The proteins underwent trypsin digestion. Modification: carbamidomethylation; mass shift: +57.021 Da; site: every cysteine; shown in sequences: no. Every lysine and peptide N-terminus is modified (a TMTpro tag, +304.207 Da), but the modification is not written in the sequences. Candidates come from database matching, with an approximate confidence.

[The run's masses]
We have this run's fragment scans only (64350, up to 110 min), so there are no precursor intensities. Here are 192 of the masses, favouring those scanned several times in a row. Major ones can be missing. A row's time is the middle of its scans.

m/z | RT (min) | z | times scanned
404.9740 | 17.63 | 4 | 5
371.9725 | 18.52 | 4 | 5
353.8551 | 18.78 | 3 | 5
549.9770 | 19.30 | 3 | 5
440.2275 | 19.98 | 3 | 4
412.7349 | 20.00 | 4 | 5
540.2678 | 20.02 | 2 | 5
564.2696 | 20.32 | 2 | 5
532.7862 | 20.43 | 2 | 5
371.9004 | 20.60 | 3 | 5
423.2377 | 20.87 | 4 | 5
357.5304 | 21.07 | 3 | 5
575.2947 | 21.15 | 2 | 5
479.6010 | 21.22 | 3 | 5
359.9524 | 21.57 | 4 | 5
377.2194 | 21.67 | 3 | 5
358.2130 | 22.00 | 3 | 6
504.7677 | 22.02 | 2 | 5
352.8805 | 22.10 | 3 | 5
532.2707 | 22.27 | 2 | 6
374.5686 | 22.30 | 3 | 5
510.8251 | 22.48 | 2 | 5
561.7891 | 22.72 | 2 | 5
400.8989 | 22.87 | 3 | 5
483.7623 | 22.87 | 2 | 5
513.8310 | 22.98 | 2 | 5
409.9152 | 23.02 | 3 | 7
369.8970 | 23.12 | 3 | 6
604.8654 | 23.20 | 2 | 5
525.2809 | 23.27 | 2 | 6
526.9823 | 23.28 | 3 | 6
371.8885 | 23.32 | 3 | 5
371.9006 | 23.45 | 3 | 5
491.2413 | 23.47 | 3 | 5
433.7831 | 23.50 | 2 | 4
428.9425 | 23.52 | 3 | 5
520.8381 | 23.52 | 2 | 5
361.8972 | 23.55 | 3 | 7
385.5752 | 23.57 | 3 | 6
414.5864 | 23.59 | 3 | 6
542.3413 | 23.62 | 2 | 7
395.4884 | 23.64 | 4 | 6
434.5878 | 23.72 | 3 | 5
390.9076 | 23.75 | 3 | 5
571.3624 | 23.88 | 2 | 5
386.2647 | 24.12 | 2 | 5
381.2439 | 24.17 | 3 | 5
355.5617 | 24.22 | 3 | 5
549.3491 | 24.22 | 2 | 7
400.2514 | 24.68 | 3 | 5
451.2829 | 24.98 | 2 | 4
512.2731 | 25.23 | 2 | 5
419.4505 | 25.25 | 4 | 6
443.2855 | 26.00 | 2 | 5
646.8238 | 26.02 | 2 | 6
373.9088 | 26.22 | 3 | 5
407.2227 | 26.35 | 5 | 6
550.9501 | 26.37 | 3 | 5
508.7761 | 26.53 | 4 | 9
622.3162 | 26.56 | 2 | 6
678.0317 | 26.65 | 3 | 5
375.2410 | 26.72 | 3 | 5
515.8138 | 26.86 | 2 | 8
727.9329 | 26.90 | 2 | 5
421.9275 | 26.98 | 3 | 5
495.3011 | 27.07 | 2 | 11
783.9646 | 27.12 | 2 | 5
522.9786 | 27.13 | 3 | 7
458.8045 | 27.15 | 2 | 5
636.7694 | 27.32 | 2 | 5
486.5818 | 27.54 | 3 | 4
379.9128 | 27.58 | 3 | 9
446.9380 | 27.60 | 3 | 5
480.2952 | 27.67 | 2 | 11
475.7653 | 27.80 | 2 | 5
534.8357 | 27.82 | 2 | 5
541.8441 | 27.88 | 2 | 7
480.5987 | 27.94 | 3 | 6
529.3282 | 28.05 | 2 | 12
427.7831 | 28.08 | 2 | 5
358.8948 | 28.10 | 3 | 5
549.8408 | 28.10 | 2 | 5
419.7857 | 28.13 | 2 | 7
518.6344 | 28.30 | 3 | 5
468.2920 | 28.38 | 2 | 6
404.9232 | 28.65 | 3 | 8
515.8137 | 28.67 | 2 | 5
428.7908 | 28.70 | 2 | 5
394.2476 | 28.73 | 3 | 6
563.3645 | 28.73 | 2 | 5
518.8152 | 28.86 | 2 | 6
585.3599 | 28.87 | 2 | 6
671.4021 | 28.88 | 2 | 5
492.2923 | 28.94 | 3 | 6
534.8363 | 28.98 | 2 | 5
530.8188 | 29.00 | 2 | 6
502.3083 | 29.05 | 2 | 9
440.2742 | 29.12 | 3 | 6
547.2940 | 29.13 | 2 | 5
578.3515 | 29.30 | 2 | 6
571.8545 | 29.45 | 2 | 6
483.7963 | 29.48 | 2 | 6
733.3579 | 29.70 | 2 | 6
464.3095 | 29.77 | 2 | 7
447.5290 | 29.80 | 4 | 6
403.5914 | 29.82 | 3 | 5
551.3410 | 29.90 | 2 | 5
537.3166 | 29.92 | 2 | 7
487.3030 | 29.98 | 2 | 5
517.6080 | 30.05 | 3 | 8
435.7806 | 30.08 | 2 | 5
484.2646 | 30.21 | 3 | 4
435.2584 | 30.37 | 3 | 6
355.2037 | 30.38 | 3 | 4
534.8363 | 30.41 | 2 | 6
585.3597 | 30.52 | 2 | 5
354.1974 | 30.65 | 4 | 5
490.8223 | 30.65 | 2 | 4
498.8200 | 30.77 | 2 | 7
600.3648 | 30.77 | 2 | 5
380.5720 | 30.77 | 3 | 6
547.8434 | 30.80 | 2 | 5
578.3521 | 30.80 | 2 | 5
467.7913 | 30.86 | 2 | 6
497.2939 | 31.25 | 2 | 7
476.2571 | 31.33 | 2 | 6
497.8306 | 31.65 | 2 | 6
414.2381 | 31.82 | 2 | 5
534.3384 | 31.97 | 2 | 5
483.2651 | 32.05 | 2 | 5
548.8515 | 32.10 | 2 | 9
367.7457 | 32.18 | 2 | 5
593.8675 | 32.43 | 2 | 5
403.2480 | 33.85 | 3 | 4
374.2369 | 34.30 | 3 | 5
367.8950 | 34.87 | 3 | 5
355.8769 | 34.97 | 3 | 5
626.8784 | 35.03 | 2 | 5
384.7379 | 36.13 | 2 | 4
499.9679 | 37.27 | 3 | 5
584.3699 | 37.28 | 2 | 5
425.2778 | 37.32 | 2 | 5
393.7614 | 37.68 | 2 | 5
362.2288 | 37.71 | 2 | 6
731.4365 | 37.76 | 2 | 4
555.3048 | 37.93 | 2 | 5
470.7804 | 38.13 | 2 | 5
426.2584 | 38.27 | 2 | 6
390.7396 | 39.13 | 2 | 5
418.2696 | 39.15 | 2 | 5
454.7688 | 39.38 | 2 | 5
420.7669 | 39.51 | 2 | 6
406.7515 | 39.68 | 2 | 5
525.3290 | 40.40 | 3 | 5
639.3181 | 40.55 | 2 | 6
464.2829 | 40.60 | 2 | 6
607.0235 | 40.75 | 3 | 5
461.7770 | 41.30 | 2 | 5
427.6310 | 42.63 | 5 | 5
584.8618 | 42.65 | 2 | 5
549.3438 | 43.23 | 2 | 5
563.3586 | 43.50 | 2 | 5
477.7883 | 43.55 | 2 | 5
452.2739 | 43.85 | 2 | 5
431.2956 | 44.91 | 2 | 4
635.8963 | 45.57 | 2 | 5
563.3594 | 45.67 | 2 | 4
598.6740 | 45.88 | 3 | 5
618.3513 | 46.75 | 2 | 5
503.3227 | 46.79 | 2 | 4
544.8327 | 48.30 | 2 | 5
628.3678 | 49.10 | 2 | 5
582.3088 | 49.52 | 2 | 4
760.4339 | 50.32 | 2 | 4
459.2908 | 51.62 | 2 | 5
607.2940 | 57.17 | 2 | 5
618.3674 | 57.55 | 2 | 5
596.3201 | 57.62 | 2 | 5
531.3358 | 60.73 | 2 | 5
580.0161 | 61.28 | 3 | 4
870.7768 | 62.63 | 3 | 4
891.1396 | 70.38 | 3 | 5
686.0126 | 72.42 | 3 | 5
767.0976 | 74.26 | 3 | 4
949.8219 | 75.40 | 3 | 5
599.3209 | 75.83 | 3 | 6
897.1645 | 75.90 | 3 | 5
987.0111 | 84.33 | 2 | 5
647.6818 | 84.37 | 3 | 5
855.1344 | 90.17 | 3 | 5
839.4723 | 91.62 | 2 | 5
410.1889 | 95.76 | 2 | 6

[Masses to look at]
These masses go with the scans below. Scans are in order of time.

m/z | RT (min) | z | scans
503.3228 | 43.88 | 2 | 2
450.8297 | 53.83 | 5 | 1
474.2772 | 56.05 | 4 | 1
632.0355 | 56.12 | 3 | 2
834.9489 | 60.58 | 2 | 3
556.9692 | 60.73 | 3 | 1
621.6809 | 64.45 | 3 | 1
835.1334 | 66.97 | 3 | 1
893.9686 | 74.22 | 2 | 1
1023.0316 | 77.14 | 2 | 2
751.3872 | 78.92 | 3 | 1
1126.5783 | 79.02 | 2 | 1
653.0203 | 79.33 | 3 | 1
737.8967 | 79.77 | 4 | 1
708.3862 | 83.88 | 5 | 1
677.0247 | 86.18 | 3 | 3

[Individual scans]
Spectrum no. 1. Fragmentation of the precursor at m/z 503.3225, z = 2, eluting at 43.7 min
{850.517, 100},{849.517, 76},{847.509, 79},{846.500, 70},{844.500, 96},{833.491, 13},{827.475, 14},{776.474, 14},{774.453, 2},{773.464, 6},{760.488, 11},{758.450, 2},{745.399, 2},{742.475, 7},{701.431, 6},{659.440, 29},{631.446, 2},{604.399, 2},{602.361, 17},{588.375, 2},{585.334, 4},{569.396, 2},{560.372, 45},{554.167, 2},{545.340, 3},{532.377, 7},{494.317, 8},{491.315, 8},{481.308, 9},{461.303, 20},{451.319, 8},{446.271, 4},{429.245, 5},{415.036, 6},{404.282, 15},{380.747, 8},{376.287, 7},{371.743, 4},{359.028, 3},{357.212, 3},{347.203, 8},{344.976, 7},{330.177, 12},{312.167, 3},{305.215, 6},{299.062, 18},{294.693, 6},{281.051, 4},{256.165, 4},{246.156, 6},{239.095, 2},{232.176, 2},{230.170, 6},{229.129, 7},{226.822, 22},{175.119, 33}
Proposed peptide: VGVVTAR, 0.99
Annotated peaks: y1+ (175.12), y2-NH3+ (229.13), y2+ (246.16), int. GVV (256.17), tag ion (305.22), y3-NH3+ (330.18), y3+ (347.20), int. GVVT (357.21), a1+ (376.29), b1+ (404.28), y4-NH3+ (429.25), y4+ (446.27), b2+ (461.30), precursor-H2O++ (494.32), a3+ (532.38), y5+ (545.34), b3+ (560.37), y6-NH3+ (585.33), y6+ (602.36), a4+ (631.45), b4+ (659.44), b5-H2O+ (742.48), b5+ (760.49)

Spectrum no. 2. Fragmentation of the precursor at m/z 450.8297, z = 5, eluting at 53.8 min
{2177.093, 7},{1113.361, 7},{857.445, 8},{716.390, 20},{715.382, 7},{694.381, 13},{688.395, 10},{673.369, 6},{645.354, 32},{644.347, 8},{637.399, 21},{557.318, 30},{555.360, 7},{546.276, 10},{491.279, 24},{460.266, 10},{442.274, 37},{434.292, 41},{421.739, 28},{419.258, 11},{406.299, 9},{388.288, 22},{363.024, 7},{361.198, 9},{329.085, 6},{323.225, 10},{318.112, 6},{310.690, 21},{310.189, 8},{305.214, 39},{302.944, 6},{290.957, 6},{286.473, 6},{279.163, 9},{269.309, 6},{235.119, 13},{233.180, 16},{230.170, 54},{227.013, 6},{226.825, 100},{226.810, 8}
Proposed peptide: HIATDMADPHYHPVWR, 0.99
Annotated peaks: y4++ (279.16), tag ion (305.21), int. DMA (318.11), y2+ (361.20), b5++ (421.74), b1+ (442.27), y3+ (460.27), y8++ (546.28), b2+ (555.36), y4+ (557.32), y5+ (694.38), y6+ (857.45)

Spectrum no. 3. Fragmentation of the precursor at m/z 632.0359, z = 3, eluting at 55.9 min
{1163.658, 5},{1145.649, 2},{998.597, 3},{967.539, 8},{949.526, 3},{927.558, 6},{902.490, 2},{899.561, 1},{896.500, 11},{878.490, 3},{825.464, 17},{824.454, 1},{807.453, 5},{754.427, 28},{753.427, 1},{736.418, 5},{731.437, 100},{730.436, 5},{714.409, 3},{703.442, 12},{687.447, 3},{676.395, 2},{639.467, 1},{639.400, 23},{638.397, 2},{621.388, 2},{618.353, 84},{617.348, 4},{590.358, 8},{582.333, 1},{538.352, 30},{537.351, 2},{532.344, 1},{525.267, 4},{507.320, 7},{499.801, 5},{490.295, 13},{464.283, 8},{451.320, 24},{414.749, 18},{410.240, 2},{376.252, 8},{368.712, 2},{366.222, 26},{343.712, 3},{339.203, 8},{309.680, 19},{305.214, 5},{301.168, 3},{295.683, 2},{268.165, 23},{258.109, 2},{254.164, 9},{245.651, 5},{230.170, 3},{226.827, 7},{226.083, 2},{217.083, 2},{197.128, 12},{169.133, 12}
Proposed peptide: ANQLPVAAADTSK, 0.99
Annotated peaks: int. PV-CO (169.13), int. PV (197.13), int. DT (217.08), int. AAD (258.11), int. PVA (268.17), tag ion (305.21), int. QLP (339.20), y4-H2O++ (368.71), b1+ (376.25), int. PVAAA (410.24), y1+ (451.32), b2+ (490.30), int. PVAAAD (525.27), y2+ (538.35), y9++ (582.33), a3+ (590.36), b3+ (618.35), y3-H2O+ (621.39), y3+ (639.40), a4+ (703.44), b4-NH3+ (714.41), b4+ (731.44), y4-H2O+ (736.42), y4+ (754.43), y5-H2O+ (807.45), y5+ (825.46), y6-H2O+ (878.49), y6+ (896.50), a6+ (899.56), b6+ (927.56), y7-H2O+ (949.53), y7+ (967.54), b7+ (998.60), y9-H2O+ (1145.65), y9+ (1163.66)

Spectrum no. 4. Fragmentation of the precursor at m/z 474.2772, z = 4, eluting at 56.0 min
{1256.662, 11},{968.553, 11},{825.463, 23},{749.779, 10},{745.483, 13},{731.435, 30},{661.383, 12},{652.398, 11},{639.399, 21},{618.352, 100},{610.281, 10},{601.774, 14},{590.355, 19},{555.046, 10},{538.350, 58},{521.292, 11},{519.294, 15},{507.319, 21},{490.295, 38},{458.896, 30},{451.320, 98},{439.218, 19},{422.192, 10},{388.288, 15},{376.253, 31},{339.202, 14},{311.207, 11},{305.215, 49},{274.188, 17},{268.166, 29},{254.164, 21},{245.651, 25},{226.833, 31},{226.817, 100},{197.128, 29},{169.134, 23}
The same neutral mass as scan 3, in a different charge state and at about the same time. Recurring here: scan 3's b1+, b2+, b3+, b4+, y1+, y2+, y3+ and y5+.
Proposed peptide: ANQLPVAAADTSK, 0.99
Annotated peaks: int. PV-CO (169.13), int. PV (197.13), int. PVA (268.17), tag ion (305.22), int. QLP (339.20), b1+ (376.25), y1+ (451.32), b2+ (490.30), y2+ (538.35), a3+ (590.36), b3+ (618.35), y3+ (639.40), b4+ (731.44), y5+ (825.46)

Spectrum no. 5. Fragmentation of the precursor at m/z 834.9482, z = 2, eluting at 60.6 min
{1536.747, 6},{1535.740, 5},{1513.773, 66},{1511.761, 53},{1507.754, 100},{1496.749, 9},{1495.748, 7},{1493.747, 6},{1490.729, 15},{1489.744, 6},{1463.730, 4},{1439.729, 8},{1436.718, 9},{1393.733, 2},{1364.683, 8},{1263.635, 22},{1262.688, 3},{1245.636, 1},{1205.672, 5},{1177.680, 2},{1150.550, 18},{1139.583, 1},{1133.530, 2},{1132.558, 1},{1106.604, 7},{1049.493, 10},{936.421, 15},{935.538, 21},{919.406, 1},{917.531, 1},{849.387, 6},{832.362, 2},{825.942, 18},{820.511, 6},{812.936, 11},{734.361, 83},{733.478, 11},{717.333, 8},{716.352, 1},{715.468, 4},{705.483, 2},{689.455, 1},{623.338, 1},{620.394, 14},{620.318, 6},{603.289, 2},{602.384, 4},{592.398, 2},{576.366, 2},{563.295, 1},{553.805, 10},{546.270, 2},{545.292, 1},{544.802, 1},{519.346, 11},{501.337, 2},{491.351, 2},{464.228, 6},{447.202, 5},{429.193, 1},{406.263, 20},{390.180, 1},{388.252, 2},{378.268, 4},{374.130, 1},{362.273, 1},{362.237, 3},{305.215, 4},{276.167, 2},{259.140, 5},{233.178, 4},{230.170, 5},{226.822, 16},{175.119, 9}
Proposed peptide: TLTISDNGVGMTR, 0.99
Annotated peaks: y1+ (175.12), y2-NH3+ (259.14), y2+ (276.17), tag ion (305.22), int. SDNG (374.13), a1+ (378.27), y3-NH3+ (390.18), b1+ (406.26), y4-NH3+ (447.20), y4+ (464.23), a2+ (491.35), b2-H2O+ (501.34), b2+ (519.35), y5-H2O+ (545.29), y5-NH3+ (546.27), y5+ (563.30), a3+ (592.40), b3-H2O+ (602.38), y6-NH3+ (603.29), y6+ (620.32), b3+ (620.39), a4+ (705.48), b4-H2O+ (715.47), y7-H2O+ (716.35), y7-NH3+ (717.33), b4+ (733.48), y7+ (734.36), b5+ (820.51), precursor-H2O++ (825.94), y8-NH3+ (832.36), y8+ (849.39), b6-H2O+ (917.53), b6+ (935.54), y9+ (936.42), b8+ (1106.60), y11-NH3+ (1133.53), y11+ (1150.55), a9+ (1177.68), b9+ (1205.67), y12-H2O+ (1245.64), b10+ (1262.69), y12+ (1263.64), b11+ (1393.73)

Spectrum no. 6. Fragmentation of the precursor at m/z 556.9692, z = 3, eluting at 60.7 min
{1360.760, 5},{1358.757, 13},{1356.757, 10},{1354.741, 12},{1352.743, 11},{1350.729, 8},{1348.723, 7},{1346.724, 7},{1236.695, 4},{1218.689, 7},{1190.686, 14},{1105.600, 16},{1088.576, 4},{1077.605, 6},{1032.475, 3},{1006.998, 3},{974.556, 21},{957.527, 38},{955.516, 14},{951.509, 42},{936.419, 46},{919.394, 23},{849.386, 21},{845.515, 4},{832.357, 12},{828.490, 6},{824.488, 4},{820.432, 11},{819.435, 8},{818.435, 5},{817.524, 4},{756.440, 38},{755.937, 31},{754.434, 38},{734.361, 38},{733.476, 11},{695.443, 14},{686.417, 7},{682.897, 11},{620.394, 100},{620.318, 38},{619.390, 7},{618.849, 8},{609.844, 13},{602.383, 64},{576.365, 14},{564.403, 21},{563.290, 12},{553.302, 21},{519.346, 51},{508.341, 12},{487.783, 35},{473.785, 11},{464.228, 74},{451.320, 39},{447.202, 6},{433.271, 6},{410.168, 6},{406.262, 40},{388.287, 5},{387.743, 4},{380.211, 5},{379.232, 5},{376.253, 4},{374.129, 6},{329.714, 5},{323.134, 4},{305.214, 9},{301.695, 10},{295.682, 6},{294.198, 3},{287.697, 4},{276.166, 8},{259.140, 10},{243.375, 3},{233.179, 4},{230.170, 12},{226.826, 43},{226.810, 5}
Same neutral mass as scan 5, in a different charge state and at about the same time. Recurring here: scan 5's b3+, b4+, y2+, y4+, y6+, y7+, y8+ and y9+.
Proposed peptide: TLTISDNGVGMTR, 0.99
Annotated peaks: y2-NH3+ (259.14), y2+ (276.17), tag ion (305.21), int. SDNG (374.13), b1+ (406.26), y4-NH3+ (447.20), y4+ (464.23), b2+ (519.35), b3-H2O+ (602.38), y6+ (620.32), b3+ (620.39), b4+ (733.48), y7+ (734.36), y8-NH3+ (832.36), y8+ (849.39), y9-NH3+ (919.39), y9+ (936.42), y10-NH3+ (1032.48)
Looks chimeric with: REIAAEMLK (3+), giving y1+ (451.32), y2+ (564.40), y3+ (695.44), y4+ (824.49), b5+ (845.52), b6+ (974.56), b7+ (1105.60), b8+ (1218.69)

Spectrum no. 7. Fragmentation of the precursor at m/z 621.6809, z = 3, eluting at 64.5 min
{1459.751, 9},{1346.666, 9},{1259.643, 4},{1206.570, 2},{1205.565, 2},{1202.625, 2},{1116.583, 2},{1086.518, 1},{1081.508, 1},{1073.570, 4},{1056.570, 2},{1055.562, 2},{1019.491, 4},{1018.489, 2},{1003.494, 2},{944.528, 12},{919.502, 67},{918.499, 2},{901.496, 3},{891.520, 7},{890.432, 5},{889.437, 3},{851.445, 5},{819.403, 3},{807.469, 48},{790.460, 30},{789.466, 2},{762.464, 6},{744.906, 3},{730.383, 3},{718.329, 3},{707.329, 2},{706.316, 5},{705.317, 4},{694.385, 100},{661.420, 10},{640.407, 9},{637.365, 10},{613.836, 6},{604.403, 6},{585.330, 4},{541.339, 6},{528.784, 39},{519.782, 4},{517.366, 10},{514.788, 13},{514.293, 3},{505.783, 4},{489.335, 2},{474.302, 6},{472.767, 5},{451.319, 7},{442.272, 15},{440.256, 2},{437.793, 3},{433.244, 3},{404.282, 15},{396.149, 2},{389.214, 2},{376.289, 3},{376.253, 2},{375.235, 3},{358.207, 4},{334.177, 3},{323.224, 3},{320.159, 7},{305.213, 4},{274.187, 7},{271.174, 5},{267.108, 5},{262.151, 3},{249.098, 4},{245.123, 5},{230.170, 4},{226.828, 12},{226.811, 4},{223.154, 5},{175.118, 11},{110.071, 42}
Proposed peptide: VLSGEEHIGYVISR, 0.99
Annotated peaks: immonium H (110.07), y1+ (175.12), y2-NH3+ (245.12), int. EH-H2O (249.10), y2+ (262.15), int. EH (267.11), tag ion (305.21), int. GYV (320.16), int. IGY (334.18), y3-NH3+ (358.21), y3+ (375.24), a1+ (376.29), int. EEH (396.15), b1+ (404.28), int. IGYV (433.24), y8++ (472.77), y4+ (474.30), b2+ (517.37), b7-H2O++ (519.78), b7++ (528.78), b8++ (585.33), b3+ (604.40), b9++ (613.84), y5+ (637.37), b4+ (661.42), y6+ (694.39), y13++ (730.38), b11++ (744.91), a5+ (762.46), y7-H2O+ (789.47), b5+ (790.46), y7+ (807.47), b6-H2O+ (901.50), b6+ (919.50), y8+ (944.53), y9-H2O+ (1055.56), b7+ (1056.57), y9+ (1073.57), y10+ (1202.63), y11+ (1259.64), y12+ (1346.67), y13+ (1459.75)

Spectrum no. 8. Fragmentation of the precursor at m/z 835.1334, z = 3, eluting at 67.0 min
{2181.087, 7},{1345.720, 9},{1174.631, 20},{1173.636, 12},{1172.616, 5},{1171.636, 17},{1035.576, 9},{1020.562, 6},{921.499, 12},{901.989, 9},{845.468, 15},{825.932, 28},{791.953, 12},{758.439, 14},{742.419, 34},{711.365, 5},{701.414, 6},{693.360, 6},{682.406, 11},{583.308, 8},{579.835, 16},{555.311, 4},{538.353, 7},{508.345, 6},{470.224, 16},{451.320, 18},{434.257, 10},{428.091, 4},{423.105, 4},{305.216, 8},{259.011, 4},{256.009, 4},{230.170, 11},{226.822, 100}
Proposed peptide: EYEKPLN(+0.98)VYGYSK, 0.95
Annotated peaks: tag ion (305.22), b1+ (434.26), y1+ (451.32), y2+ (538.35), b4++ (579.84), y3+ (701.41), b7++ (742.42), y4+ (758.44), b8++ (791.95), b10++ (901.99), y5+ (921.50), y6+ (1020.56), y12++ (1035.58), y9+ (1345.72)

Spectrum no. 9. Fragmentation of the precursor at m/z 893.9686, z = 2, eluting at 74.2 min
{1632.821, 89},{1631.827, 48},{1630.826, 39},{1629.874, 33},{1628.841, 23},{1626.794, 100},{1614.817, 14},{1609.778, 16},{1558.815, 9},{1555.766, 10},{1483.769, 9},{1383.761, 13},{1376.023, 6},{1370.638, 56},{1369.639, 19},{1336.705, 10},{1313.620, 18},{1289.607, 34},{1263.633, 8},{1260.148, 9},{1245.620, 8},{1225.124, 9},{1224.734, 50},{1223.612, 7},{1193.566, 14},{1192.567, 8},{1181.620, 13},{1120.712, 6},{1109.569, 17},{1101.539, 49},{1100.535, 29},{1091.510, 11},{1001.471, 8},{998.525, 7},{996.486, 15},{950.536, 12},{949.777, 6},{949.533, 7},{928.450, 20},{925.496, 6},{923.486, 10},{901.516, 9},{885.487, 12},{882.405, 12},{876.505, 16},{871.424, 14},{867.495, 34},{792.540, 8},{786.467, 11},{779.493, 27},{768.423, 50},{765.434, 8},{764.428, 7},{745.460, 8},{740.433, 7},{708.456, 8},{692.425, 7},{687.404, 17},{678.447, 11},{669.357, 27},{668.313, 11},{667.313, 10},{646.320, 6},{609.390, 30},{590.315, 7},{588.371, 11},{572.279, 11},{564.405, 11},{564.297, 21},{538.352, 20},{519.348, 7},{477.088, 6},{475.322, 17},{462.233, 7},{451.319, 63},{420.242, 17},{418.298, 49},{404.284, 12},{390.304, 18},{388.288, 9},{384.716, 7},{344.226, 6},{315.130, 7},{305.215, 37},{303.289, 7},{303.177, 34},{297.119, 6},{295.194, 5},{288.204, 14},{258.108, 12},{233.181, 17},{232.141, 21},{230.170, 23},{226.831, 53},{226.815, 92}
Proposed peptide: LGPDVYQTFTEGR, 0.90
Annotated peaks: y2+ (232.14), tag ion (305.22), a1+ (390.30), b1+ (418.30), y4+ (462.23), b2+ (475.32), b4+ (687.40), b5+ (786.47), b6+ (949.53), y8+ (1001.47), y9+ (1100.54), y12+ (1369.64)

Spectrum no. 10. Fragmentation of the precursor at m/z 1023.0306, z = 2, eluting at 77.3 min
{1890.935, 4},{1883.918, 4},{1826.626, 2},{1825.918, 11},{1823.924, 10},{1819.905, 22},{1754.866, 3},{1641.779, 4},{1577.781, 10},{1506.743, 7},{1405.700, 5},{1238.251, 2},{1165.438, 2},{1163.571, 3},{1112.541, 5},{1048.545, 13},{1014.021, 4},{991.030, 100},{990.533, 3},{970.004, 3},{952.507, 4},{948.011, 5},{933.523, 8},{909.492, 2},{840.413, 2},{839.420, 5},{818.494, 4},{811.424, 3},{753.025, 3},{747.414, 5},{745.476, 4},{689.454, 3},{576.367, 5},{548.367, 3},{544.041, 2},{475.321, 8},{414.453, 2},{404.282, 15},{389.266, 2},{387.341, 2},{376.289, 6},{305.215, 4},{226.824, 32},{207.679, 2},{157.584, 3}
Proposed peptide: VATLEDATEM(+15.99)VNLYR, 0.99
Annotated peaks: tag ion (305.22), a1+ (376.29), b1+ (404.28), b2+ (475.32), a3+ (548.37), b3+ (576.37), b4+ (689.45), y6-CH4SO+ (747.41), b5+ (818.49), b6+ (933.52), precursor-CH4SO++ (991.03), precursor-H2O++ (1014.02), y9-CH4SO+ (1048.55), y9+ (1112.54), y10-CH4SO+ (1163.57), y12-CH4SO+ (1405.70), y13-CH4SO+ (1506.74), b12-NH3+ (1577.78), y14+ (1641.78)

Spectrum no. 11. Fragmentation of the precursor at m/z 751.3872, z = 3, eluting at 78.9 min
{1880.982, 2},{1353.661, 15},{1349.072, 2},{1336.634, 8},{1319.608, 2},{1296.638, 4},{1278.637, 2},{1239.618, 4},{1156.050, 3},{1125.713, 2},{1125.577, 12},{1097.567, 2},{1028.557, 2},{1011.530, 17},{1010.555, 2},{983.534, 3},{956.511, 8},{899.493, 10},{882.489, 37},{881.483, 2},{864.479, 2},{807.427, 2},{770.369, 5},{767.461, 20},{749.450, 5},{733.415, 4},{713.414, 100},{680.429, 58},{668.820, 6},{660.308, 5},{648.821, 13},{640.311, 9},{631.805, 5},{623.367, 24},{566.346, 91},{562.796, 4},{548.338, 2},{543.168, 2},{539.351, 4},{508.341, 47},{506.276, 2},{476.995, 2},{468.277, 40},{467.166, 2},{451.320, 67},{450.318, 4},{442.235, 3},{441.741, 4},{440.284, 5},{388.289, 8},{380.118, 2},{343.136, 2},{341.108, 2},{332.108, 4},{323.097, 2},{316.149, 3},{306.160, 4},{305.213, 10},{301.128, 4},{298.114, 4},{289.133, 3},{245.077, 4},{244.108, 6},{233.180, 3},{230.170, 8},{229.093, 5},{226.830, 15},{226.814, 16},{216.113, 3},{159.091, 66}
Proposed peptide: YVLSDENNGGWFDK, 0.99
Annotated peaks: immonium W (159.09), int. GW-CO (216.11), int. NN (229.09), int. GW (244.11), int. DE (245.08), int. GGW (301.13), tag ion (305.21), int. LSD (316.15), int. SDE (332.11), int. NNGG (343.14), a1+ (440.28), y4-NH3++ (441.74), y1+ (451.32), b1+ (468.28), a2+ (539.35), y2-H2O+ (548.34), y2+ (566.35), b3+ (680.43), y3+ (713.41), b4-H2O+ (749.45), b4+ (767.46), b5-H2O+ (864.48), y4-H2O+ (881.48), b5+ (882.49), y4+ (899.49), y5+ (956.51), a6+ (983.53), b6+ (1011.53), b7+ (1125.58), b8+ (1239.62), b9-H2O+ (1278.64), b9+ (1296.64), b10-NH3+ (1336.63), b10+ (1353.66)

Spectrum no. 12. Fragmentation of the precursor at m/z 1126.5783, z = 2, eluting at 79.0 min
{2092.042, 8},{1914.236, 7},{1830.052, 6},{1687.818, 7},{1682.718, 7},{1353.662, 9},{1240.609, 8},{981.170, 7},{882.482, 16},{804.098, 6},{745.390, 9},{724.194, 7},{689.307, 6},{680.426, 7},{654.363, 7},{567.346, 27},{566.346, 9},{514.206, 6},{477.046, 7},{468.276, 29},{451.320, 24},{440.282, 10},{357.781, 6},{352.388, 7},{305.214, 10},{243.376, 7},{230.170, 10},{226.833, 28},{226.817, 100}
The same neutral mass as scan 11, at another charge and at about the same time. Shared peaks include scan 11's b1+, b3+, b5+, b10+, y1+ and y2+.
Proposed peptide: YVLSDENNGGWFDK, 0.99
Annotated peaks: tag ion (305.21), a1+ (440.28), y1+ (451.32), b1+ (468.28), y2+ (566.35), b2+ (567.35), b3+ (680.43), b5+ (882.48), b10+ (1353.66)

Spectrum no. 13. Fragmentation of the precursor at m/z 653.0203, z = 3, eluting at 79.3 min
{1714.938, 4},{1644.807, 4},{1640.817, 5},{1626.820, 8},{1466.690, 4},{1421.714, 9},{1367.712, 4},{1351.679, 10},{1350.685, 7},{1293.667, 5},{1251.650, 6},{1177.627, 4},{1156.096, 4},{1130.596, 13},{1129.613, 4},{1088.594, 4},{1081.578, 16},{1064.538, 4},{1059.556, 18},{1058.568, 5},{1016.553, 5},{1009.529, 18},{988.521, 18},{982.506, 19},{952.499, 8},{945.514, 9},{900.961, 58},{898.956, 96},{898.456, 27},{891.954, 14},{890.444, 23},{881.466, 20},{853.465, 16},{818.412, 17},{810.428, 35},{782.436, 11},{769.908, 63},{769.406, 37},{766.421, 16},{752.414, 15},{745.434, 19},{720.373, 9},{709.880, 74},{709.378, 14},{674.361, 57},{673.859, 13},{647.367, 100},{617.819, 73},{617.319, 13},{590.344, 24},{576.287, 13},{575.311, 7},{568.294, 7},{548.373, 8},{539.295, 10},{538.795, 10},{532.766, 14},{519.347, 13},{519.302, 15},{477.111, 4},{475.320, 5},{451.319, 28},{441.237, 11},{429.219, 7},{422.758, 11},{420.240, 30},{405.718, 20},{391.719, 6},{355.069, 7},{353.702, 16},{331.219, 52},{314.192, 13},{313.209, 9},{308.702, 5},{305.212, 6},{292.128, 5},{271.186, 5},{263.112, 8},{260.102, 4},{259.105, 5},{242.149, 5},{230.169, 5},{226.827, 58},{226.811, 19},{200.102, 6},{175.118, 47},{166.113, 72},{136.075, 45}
Proposed peptide: DVAGYAAGLELFDRR, 0.99
Annotated peaks: immonium Y (136.08), y2++ (166.11), y1+ (175.12), int. AAG (200.10), int. AGL (242.15), int. AGY (292.13), tag ion (305.21), y2-H2O+ (313.21), y2-NH3+ (314.19), y2+ (331.22), y5++ (353.70), b1+ (420.24), y3-NH3+ (429.22), b2+ (519.30), y9++ (538.80), y9++ M+1 (539.30), y4-NH3+ (576.29), b3+ (590.34), b4+ (647.37), y14++ (769.41), y14++ M+1 (769.91), a5+ (782.44), b5+ (810.43), y6-NH3+ (818.41), b6+ (881.47), b7+ (952.50), y8-NH3+ (988.52), b8+ (1009.53), y9-H2O+ (1058.57), y9-NH3+ (1059.56), y10-H2O+ (1129.61), y10-NH3+ (1130.60), b10+ (1251.65), y12-NH3+ (1350.69), y12-NH3+ M+1 (1351.68), y12+ (1367.71), y13-NH3+ (1421.71), b13+ (1626.82)
Looks chimeric with: DRESGGTGLGLAIVETAIQQHR (4+), giving y4+ (568.29), y6+ (752.41), y7+ (853.47), y8+ (982.51)

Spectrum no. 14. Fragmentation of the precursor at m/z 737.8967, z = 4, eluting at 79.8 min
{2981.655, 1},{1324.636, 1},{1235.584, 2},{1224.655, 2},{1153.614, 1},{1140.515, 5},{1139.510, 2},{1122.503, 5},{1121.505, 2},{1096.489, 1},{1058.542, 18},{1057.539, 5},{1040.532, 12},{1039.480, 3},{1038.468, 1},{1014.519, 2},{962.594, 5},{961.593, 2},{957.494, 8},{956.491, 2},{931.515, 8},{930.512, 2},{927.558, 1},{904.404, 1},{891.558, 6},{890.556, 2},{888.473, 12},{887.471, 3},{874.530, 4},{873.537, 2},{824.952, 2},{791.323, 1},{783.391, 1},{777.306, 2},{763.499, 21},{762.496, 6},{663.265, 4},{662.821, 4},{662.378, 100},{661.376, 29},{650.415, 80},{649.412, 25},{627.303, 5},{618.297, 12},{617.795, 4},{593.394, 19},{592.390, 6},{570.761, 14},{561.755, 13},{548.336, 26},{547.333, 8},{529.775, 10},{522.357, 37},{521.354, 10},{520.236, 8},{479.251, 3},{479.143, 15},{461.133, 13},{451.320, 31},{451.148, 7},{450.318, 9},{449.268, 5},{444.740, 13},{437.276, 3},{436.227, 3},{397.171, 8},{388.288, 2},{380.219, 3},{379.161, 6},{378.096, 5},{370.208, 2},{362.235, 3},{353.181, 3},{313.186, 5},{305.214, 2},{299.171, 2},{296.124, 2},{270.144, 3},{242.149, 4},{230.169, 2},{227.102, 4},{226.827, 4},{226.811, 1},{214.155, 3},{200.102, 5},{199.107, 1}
Proposed peptide: not identified

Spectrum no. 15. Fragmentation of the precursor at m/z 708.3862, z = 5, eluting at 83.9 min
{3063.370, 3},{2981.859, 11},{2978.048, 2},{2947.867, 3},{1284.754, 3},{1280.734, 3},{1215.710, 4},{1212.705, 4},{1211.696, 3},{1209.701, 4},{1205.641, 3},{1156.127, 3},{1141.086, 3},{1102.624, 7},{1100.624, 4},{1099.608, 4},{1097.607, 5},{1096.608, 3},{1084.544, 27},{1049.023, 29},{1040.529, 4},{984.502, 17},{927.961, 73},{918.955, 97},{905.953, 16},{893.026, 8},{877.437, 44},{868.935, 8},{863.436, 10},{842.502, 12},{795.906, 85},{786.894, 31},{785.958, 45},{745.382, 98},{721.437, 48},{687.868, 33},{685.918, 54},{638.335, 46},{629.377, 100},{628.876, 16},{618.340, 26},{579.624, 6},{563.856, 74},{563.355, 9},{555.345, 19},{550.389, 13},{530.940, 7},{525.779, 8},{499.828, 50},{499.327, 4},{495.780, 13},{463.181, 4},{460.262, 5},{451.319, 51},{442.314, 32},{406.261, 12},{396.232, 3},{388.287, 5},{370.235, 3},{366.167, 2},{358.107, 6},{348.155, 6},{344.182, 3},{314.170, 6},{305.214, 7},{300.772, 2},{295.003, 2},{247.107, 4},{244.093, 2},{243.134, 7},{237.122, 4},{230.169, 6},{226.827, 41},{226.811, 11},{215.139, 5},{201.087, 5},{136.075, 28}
Proposed peptide: TPDERFPGAVDTYTIEALMQDKK, 0.99
Annotated peaks: immonium Y (136.08), int. EA (201.09), int. TI (215.14), int. IE (243.13), int. QD (244.09), tag ion (305.21), int. IEA (314.17), int. TIE (344.18), int. TYT-H2O (348.16), int. TYT (366.17), b1+ (406.26), y2++ (442.31), y1+ (451.32), y3++ (499.83), b6++ (525.78), y4-NH3++ (555.35), y4++ (563.86), b3+ (618.34), y5++ (629.38), b9++ (638.34), y6++ (685.92), b10++ (687.87), y7++ (721.44), b11++ (745.38), y8++ (785.96), b12-H2O++ (786.89), b12++ (795.91), y9++ (842.50), b13++ (877.44), y10++ (893.03), b14-H2O++ (918.96), b14++ (927.96), b15++ (984.50), b16++ (1049.02), b17++ (1084.54), b18++ (1141.09)

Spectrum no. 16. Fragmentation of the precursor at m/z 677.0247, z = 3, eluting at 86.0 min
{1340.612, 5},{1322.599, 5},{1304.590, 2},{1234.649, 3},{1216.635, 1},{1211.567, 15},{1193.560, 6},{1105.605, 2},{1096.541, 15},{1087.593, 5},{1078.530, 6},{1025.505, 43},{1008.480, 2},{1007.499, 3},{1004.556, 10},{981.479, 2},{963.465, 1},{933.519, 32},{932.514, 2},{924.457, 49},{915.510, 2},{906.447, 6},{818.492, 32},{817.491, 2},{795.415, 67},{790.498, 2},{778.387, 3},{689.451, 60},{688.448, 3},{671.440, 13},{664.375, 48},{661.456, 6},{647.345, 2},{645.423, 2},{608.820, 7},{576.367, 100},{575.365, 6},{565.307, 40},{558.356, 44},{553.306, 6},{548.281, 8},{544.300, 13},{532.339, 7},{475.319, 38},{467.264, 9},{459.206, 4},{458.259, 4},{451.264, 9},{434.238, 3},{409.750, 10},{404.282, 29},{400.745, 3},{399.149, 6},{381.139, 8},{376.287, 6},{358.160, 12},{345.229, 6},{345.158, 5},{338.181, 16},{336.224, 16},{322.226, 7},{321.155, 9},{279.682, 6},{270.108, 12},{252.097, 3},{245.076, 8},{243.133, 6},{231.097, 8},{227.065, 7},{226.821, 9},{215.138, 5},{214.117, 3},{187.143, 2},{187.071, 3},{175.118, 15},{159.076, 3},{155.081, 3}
Compared with scan 10, this peptide measures about 15.99 Da lighter. Shared peaks include scan 10's b1+, b2+, b3+, b4+, b5+ and b6+. Shifted by that mass: scan 10's y9+ to 1096.54.
Proposed peptide: VATLEDATEMVNLYR, 0.99
Annotated peaks: int. DA-CO (159.08), y1+ (175.12), int. DA (187.07), int. TL-CO (187.14), int. VN (214.12), int. TL (215.14), int. ED-H2O (227.07), int. TE (231.10), int. LE (243.13), int. ED (245.08), y2-NH3+ (321.16), y2+ (338.18), int. MVN (345.16), int. LED (358.16), a1+ (376.29), b1+ (404.28), y3-NH3+ (434.24), y3+ (451.26), int. TLED (459.21), b2+ (475.32), y4-NH3+ (548.28), b3-H2O+ (558.36), y4+ (565.31), b3+ (576.37), y5-NH3+ (647.35), a4+ (661.46), y5+ (664.38), b4-H2O+ (671.44), b4+ (689.45), y6-NH3+ (778.39), a5+ (790.50), y6+ (795.42), b5+ (818.49), y7-H2O+ (906.45), b6-H2O+ (915.51), y7+ (924.46), b6+ (933.52), b7+ (1004.56), y8-H2O+ (1007.50), y8-NH3+ (1008.48), y8+ (1025.51), y9-H2O+ (1078.53), b8-H2O+ (1087.59), y9+ (1096.54), b8+ (1105.61), y10-H2O+ (1193.56), y10+ (1211.57), b9-H2O+ (1216.64), b9+ (1234.65), y11-H2O+ (1322.60), y11+ (1340.61)

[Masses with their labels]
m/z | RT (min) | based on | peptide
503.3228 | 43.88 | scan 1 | VGVVTAR
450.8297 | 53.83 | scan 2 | HIATDMADPHYHPVWR
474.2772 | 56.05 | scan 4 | ANQLPVAAADTSK
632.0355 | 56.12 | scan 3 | ANQLPVAAADTSK
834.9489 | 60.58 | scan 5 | TLTISDNGVGMTR
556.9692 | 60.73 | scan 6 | TLTISDNGVGMTR
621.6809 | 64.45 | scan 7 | VLSGEEHIGYVISR
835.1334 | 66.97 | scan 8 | EYEKPLN(+0.98)VYGYSK
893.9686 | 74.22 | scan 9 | LGPDVYQTFTEGR
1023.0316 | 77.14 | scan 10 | VATLEDATEM(+15.99)VNLYR
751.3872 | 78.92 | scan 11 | YVLSDENNGGWFDK
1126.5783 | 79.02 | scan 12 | YVLSDENNGGWFDK
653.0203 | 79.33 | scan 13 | DVAGYAAGLELFDRR
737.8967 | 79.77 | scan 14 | not assigned
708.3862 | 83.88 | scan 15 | TPDERFPGAVDTYTIEALMQDKK
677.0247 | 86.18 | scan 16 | VATLEDATEMVNLYR